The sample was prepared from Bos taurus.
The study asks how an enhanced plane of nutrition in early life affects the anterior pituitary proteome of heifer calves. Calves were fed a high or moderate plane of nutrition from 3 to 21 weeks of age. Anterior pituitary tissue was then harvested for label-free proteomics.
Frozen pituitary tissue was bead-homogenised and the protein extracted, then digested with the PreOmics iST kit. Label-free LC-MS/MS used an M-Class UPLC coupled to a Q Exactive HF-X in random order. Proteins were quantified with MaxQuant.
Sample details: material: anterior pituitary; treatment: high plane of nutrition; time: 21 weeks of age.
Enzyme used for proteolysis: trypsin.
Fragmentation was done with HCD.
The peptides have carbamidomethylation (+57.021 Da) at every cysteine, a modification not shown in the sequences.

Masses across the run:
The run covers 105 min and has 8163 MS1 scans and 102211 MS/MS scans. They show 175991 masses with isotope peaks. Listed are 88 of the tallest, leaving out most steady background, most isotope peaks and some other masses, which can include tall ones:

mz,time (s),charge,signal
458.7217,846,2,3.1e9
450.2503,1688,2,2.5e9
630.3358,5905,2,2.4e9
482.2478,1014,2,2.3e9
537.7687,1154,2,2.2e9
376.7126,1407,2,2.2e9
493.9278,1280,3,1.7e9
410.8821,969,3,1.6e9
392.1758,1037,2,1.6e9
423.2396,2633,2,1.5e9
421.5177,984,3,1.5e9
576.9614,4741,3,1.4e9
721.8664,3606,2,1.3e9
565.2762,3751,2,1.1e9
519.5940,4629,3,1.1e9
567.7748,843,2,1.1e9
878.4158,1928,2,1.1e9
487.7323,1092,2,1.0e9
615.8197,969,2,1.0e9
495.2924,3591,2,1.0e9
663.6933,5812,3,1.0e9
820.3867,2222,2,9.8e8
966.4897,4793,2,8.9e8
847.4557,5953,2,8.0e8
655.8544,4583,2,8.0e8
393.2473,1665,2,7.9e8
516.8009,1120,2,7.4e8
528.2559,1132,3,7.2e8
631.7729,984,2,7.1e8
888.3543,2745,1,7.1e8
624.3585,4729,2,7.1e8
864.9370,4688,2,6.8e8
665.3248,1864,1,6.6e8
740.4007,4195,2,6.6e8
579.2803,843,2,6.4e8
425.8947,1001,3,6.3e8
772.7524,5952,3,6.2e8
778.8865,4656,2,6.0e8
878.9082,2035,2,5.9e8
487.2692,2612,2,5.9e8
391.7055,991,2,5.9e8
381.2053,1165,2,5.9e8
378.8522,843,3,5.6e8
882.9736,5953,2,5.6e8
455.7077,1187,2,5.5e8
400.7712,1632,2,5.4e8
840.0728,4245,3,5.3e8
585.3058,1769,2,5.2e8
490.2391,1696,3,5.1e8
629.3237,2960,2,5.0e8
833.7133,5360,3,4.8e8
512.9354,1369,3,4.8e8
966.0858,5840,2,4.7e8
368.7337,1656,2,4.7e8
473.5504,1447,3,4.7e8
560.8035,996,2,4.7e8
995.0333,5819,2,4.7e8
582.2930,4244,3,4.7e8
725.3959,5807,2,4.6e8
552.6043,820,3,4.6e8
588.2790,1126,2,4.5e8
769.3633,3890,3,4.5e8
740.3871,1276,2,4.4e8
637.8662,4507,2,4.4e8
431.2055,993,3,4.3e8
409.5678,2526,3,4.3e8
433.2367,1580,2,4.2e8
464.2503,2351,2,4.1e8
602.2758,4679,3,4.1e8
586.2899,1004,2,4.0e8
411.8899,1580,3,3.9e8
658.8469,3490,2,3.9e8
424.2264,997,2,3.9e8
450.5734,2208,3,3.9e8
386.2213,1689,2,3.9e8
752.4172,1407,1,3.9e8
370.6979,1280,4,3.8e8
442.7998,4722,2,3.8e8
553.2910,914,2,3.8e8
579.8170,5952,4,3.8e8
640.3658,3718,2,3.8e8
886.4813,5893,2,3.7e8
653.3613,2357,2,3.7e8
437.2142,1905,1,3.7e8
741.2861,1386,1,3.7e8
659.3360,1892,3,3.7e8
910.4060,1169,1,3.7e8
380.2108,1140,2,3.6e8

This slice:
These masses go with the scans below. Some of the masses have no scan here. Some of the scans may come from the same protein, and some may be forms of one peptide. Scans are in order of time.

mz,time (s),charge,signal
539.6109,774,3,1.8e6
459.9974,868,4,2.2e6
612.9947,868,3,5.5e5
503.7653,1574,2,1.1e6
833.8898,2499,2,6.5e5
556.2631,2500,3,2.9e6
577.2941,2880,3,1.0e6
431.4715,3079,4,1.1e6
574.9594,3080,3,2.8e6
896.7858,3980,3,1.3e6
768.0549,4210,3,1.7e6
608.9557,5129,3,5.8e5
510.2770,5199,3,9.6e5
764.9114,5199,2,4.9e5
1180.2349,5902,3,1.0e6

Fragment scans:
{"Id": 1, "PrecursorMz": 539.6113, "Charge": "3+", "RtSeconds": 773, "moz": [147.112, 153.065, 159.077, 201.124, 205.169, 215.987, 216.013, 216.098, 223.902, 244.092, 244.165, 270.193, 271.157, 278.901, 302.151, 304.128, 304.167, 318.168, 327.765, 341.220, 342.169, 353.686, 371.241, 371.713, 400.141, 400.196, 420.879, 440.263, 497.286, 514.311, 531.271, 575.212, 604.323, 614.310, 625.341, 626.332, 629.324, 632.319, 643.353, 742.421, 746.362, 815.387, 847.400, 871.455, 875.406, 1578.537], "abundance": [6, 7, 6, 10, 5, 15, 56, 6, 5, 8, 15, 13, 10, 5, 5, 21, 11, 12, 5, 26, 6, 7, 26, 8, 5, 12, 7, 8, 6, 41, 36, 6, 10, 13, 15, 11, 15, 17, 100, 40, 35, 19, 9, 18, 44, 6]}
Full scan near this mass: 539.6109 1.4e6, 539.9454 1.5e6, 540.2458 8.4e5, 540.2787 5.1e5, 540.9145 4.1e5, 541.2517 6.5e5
Candidates, best first:
  RITCTNEVENRPK: 99%
Peak annotations: y1 = 147.112, internal-TN = 216.098, internal-NE = 244.092, y2 = 244.165, b2 = 270.193, b3 = 371.241, y6++ = 371.713, internal-ENR = 400.196, y4-NH3 = 497.286, y4 = 514.311, b4 = 531.271, a5 = 604.323, b5-H2O = 614.310, y5-H2O = 625.341, y5-NH3 = 626.332, b5 = 632.319, y5 = 643.353, y6 = 742.421, b6 = 746.362, y7 = 871.455, b7 = 875.406

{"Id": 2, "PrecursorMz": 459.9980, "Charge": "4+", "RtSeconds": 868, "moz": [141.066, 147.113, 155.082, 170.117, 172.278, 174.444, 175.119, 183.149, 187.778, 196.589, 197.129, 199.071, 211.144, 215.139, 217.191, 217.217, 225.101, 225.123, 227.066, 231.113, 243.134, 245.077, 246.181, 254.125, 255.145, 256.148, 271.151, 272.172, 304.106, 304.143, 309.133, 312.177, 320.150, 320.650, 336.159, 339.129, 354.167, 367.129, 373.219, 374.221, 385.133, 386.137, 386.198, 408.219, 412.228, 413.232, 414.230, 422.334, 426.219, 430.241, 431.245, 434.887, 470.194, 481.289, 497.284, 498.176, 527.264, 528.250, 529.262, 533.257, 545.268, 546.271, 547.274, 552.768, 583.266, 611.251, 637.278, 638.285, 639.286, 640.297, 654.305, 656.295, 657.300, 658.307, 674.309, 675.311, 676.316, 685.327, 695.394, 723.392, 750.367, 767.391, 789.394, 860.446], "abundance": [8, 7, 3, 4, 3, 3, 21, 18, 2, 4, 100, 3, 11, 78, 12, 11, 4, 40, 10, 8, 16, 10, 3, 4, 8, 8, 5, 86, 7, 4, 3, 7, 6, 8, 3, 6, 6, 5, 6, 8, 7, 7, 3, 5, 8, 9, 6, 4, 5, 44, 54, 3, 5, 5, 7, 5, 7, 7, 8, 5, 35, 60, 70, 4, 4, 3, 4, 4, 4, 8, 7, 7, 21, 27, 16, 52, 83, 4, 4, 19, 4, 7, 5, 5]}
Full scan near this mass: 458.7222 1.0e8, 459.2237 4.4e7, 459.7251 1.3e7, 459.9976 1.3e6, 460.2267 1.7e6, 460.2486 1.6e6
Candidates, best first:
  NRPLANGHPILNNNHR: 90%
Peak annotations: y1 = 175.119, b2-NH3 = 254.125, b2 = 271.151, y2 = 312.177, y3 = 426.219, b4 = 481.289, y5-NH3 = 637.278, y5 = 654.305, a7 = 695.394, b7 = 723.392, y6-NH3 = 750.367, y6 = 767.391, b8 = 860.446
Apparently also in the isolation window: ELEDGTPR, 2+, precursor 458.72. Ions: b2 = 243.134, y2 = 272.172, y3 = 373.219, y4 = 430.241, y5 = 545.268, y6 = 674.309

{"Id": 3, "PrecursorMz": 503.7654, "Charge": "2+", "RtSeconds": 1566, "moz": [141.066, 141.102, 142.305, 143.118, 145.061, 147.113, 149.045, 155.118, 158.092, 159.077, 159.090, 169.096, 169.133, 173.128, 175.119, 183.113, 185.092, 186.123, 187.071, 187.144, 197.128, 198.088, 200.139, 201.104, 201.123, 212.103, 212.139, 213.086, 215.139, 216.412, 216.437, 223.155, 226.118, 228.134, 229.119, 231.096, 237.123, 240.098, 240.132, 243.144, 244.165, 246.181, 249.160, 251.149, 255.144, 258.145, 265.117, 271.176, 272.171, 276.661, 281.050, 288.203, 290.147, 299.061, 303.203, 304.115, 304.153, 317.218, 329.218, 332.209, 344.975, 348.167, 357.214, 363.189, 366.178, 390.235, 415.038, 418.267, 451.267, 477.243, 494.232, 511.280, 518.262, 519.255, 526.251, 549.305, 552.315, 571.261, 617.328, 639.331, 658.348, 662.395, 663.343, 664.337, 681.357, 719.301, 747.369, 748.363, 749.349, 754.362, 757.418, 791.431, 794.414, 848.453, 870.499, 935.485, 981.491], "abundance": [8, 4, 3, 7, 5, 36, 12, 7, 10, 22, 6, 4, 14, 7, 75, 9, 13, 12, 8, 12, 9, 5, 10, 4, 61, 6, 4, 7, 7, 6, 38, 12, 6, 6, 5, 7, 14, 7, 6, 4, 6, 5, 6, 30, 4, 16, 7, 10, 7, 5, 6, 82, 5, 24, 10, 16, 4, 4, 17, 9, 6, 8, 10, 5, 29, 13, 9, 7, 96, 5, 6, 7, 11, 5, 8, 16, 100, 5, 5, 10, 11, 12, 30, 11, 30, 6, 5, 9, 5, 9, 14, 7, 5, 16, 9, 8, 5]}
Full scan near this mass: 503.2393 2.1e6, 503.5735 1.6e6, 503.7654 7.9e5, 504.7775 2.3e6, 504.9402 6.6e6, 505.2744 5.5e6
Candidates, best first:
  ASGELMTVAK: 99%
Peak annotations: b2-H2O = 141.066, y1 = 147.113, b2 = 159.077, b3-H2O = 198.088, y2-H2O = 200.139, y2-NH3 = 201.123, y3 = 317.218, y4 = 418.267, y5 = 549.305, y6 = 662.395, y7 = 791.431, y8 = 848.453, y9 = 935.485

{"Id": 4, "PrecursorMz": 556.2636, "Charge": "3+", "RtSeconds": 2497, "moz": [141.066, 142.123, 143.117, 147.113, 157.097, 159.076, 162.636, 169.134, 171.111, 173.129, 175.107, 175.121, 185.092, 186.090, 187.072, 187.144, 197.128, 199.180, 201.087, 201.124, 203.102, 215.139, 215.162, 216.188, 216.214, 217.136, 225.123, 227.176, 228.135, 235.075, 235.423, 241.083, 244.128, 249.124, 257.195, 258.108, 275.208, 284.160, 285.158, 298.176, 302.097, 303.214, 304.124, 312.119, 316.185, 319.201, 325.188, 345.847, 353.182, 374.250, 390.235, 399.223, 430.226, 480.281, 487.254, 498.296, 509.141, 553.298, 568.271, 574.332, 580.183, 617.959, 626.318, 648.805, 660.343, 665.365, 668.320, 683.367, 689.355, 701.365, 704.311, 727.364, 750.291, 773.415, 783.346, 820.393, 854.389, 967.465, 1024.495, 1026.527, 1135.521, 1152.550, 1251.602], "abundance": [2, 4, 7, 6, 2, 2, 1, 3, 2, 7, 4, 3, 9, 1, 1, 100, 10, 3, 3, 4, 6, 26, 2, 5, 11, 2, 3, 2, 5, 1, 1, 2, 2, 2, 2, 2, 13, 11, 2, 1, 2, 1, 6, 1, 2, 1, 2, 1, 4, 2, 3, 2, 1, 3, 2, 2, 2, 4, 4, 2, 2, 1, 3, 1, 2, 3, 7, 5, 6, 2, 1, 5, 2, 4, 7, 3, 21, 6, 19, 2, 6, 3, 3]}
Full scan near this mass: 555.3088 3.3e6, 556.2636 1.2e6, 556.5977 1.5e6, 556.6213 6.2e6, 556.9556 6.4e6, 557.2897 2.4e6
Candidates, best first:
  EIQEAEFMDEAAKR: 90%
Peak annotations: y1 = 175.121, a2 = 215.139, b2-H2O = 225.123, y2 = 303.214, b3-H2O = 353.182, y3 = 374.250, y5 = 574.332, y11++ = 648.805, y6 = 689.355, y12-NH3++ = 704.311, y7 = 820.393, y8 = 967.465

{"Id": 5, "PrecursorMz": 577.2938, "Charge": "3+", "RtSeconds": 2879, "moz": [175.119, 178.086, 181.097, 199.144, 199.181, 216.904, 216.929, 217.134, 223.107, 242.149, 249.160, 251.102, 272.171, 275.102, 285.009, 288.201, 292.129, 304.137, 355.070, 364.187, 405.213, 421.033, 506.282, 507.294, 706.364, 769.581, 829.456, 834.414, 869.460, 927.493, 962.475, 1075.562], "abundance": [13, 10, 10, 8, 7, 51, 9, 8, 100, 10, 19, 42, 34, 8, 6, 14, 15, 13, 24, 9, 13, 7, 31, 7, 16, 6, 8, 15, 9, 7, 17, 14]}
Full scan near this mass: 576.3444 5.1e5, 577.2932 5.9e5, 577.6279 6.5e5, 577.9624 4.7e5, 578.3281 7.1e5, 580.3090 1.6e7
Candidates, best first:
  SYLYQLQQEAPHPR: 99%
Peak annotations: y1 = 175.119, a2 = 223.107, internal-QL = 242.149, b2 = 251.102, y2 = 272.171, internal-YQ = 292.129, b3 = 364.187, internal-LYQ = 405.213, y4 = 506.282, y6 = 706.364, y7 = 834.414, y8 = 962.475, y9 = 1075.562

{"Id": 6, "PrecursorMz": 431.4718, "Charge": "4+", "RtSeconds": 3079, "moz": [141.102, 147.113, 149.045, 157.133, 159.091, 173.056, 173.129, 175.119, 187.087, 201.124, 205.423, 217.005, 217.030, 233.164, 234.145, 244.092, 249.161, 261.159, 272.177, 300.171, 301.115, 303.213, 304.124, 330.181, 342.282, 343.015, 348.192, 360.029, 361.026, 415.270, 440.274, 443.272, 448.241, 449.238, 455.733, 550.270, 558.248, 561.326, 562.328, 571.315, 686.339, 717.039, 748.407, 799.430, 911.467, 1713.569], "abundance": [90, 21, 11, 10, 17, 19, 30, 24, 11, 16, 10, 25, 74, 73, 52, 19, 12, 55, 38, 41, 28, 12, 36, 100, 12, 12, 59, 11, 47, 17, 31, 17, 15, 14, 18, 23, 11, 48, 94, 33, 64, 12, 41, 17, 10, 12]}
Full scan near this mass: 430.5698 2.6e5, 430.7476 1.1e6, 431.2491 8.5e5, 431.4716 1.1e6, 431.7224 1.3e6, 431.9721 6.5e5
Candidates, best first:
  FLSLYGDQIDMHRK: 99%
Peak annotations: y1 = 147.113, a2 = 233.164, b2 = 261.159, internal-GDQ = 301.115, y2 = 303.213, b3-H2O = 330.181, b3 = 348.192, y3 = 440.274, b4-H2O = 443.272, y7-NH3++ = 455.733, y9++ = 550.270, y4 = 571.315, y5 = 686.339, y6 = 799.430

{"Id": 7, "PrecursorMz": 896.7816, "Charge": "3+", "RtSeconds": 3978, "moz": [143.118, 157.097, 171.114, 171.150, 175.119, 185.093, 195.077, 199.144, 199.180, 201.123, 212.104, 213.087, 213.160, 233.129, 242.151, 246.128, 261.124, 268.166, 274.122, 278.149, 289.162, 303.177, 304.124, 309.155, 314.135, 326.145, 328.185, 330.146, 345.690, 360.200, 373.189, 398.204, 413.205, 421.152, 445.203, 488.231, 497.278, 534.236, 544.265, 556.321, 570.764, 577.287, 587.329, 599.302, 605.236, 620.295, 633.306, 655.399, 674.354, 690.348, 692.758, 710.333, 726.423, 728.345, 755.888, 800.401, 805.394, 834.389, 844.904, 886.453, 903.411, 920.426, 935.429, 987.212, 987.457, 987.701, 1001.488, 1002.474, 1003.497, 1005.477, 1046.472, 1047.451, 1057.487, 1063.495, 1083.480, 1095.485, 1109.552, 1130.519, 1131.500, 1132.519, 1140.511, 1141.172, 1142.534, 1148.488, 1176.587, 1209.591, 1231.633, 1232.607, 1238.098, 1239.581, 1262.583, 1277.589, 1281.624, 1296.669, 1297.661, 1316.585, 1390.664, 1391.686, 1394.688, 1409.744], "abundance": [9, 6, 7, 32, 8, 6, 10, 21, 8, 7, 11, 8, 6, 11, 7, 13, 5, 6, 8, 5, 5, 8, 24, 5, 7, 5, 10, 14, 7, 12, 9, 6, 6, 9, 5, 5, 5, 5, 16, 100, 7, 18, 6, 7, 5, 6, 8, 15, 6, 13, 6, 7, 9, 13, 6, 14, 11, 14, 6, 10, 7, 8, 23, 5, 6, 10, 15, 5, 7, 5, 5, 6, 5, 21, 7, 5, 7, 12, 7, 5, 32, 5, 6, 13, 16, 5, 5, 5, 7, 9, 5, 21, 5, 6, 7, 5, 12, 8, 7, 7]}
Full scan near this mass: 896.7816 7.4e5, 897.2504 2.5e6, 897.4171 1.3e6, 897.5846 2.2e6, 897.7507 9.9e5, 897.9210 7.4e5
Candidates, best first:
  KVGWNSQPTQAVIFEDCAVPVANR as its M+2 isotope: 80%
  KVGWNSQPTQ(+0.98)AVIFEDCAVPVANR as its M+1 isotope: 10%
The extra dalton could be deamidation or an isotope peak.
Peak annotations under the best match: y1 = 175.119, b3-NH3 = 268.166, y2 = 289.162, y3 = 360.200, internal-PTQA = 398.204, y5 = 556.321, b11++ = 599.302, y6 = 655.399, y7 = 726.423, b7 = 800.401, y8 = 886.453, y9 = 1001.488, b19-NH3++ = 1057.487, b10-NH3 = 1109.552, y10 = 1130.519, y11 = 1277.589, b12 = 1296.669, y12 = 1390.664, b13 = 1409.744

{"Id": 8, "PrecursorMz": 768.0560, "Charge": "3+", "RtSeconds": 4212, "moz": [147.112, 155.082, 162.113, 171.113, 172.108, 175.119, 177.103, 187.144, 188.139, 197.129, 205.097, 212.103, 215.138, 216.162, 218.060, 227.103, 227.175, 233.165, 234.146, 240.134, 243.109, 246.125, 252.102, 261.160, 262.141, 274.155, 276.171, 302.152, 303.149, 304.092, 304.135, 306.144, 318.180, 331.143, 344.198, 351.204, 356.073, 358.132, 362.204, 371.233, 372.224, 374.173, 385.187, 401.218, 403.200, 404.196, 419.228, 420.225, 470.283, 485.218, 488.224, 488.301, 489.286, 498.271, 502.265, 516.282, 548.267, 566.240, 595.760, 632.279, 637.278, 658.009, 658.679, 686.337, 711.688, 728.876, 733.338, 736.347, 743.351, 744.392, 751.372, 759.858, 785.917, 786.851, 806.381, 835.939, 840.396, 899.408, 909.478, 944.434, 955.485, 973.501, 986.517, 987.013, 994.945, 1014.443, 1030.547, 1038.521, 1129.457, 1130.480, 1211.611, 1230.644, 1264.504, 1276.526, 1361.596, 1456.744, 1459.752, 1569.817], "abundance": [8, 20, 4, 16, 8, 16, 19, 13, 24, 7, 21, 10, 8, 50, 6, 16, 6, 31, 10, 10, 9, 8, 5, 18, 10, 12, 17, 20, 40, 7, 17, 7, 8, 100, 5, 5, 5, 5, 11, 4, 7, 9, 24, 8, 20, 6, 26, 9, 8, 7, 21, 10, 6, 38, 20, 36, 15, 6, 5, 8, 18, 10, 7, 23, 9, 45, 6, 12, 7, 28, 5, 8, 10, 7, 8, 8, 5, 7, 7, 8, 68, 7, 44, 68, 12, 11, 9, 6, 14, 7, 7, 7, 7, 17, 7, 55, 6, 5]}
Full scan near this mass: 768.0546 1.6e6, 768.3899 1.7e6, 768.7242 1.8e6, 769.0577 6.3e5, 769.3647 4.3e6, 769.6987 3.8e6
Candidates, best first:
  LGCPGFTLPEFKPNPVEGGASK: 99%
Peak annotations: y1 = 147.112, b2 = 171.113, y2 = 234.146, internal-PGF = 302.152, a3 = 303.149, internal-GFT = 306.144, b3 = 331.143, y4-H2O = 344.198, y4 = 362.204, internal-PEF = 374.173, y5-H2O = 401.218, internal-PGFT = 403.200, y5 = 419.228, b5 = 485.218, internal-PEFK = 502.265, internal-PGFTL = 516.282, y6 = 548.267, b6 = 632.279, y19+++ = 658.009, y14++ = 728.876, b7 = 733.338, y8 = 744.392, y16++ = 835.939, y17++ = 909.478, y10 = 955.485, y19++ = 986.517, y19++ isotope = 987.013, y12 = 1230.644, y14 = 1456.744, y15 = 1569.817

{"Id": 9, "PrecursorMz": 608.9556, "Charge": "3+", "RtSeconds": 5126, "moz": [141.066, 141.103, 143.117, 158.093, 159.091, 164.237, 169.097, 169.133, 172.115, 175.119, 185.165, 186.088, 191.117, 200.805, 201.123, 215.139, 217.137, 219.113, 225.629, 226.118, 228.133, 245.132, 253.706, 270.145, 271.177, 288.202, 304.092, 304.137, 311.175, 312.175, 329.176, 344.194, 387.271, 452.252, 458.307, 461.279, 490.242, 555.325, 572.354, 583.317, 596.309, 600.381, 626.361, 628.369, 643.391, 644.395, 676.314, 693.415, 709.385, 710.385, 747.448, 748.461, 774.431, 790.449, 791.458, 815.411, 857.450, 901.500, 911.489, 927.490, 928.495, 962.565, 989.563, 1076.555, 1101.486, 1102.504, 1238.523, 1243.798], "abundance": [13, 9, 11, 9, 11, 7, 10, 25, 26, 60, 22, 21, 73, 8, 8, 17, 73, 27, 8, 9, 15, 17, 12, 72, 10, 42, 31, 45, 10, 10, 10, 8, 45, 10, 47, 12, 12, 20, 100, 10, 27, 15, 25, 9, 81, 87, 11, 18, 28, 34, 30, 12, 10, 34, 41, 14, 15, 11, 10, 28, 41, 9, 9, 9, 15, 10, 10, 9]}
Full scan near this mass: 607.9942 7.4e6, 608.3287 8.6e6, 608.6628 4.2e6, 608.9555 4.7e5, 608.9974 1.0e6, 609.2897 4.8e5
Candidates, best first:
  MLQTLHDYFWWER: 90%
Peak annotations: y1-NH3 = 158.093, immonium W = 159.091, y1 = 175.119, a2 = 217.137, b2 = 245.132, y3 = 490.242, y4 = 676.314, y7 = 1101.486, y8 = 1238.523

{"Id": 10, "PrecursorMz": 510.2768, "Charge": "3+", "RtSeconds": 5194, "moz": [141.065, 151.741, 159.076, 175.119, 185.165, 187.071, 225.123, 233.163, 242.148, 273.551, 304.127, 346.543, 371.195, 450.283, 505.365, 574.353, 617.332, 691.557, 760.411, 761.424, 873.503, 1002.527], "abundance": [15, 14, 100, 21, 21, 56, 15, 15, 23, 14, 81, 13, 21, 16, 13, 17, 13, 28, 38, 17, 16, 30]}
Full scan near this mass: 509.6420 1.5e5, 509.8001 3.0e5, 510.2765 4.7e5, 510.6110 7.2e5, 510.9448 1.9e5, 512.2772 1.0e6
Candidates, best first:
  DAVLQELFYFRK: 90%
Peak annotations: a2 = 159.076, b2 = 187.071, internal-LQ = 242.148, internal-LQE = 371.195, y3 = 450.283, y5 = 760.411, y6 = 873.503, y7 = 1002.527

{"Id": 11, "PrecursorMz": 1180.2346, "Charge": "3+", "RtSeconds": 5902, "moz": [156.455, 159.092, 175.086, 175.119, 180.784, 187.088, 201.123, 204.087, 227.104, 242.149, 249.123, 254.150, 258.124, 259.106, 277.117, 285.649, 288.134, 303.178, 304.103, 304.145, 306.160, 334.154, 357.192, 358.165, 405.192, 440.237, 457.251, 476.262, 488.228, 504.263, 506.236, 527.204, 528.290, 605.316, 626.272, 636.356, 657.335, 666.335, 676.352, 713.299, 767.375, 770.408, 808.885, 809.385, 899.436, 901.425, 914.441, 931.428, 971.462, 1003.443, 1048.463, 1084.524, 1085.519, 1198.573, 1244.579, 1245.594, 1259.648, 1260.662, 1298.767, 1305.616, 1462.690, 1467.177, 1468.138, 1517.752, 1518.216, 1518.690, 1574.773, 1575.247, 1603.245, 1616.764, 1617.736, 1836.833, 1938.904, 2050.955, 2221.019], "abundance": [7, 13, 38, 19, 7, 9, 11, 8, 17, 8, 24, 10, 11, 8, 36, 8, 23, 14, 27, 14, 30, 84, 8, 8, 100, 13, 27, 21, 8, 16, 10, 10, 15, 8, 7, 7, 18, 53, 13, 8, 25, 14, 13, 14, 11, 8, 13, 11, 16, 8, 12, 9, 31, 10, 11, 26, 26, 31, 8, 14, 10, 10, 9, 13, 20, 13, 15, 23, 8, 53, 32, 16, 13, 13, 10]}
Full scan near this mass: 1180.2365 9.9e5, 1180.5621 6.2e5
Candidates, best first:
  FWAVTAENEPTAGLLTGYPFQCLGFTPEHQR as its M+1 isotope: 98%
Peak annotations: immonium W = 159.092, y1 = 175.119, internal-VT = 201.123, internal-EP = 227.104, internal-AGL = 242.149, internal-FT = 249.123, internal-WA = 258.124, y2 = 303.178, a2 = 306.160, b2 = 334.154, internal-WAV = 357.192, b3 = 405.192, y3 = 440.237, a4 = 476.262, b4 = 504.263, b5 = 605.316, y5 = 666.335, b6 = 676.352, y6 = 767.375, y13++ = 808.885, y13++ isotope = 809.385, b8-H2O = 901.425, y7 = 914.441, y8 = 971.462, b9 = 1048.463, y10 = 1244.579, y22++ = 1245.594, y26++ = 1467.177, y27++ = 1517.752, y13 = 1616.764, y15 = 1836.833, y17 = 2050.955

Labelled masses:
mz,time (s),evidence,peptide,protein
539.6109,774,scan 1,RITCTNEVENRPK,CHN1
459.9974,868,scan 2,NRPLANGHPILNNNHR,CERS2
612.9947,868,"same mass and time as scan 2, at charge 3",NRPLANGHPILNNNHR,CERS2
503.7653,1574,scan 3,ASGELMTVAK,GCLC
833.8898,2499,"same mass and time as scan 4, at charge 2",EIQEAEFMDEAAKR,EPB41L2
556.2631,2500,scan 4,EIQEAEFMDEAAKR,EPB41L2
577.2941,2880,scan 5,SYLYQLQQEAPHPR,CHN1
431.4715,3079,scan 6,FLSLYGDQIDMHRK,ISOC1
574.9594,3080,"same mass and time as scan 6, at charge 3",FLSLYGDQIDMHRK,ISOC1
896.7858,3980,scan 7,KVGWNSQPTQAVIFEDCAVPVANR as its M+2 isotope (uncertain),ACAD8
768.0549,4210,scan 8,LGCPGFTLPEFKPNPVEGGASK,GCLC
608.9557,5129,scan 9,MLQTLHDYFWWER,CERS2
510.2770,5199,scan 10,DAVLQELFYFRK,GCLC
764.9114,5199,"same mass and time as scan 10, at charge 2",DAVLQELFYFRK,GCLC
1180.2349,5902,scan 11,FWAVTAENEPTAGLLTGYPFQCLGFTPEHQR as its M+1 isotope,GBA1

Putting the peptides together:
- Scans 1 and 5: 2 peptides of Chimaerin (CHN1, A7Z037). These scans cover residues 18-44 of its 459 residues.
- Scans 2 and 9: 2 peptides of Ceramide synthase 2 (CERS2, Q3ZBF8). These scans cover residues 1-13 and 362-377 of its 380 residues.
- Scans 3, 8 and 10: 3 peptides of Glutamate--cysteine ligase (GCLC, A0A3Q1MN33). These scans cover residues 156-177, 483-494 and 573-582 of its 644 residues.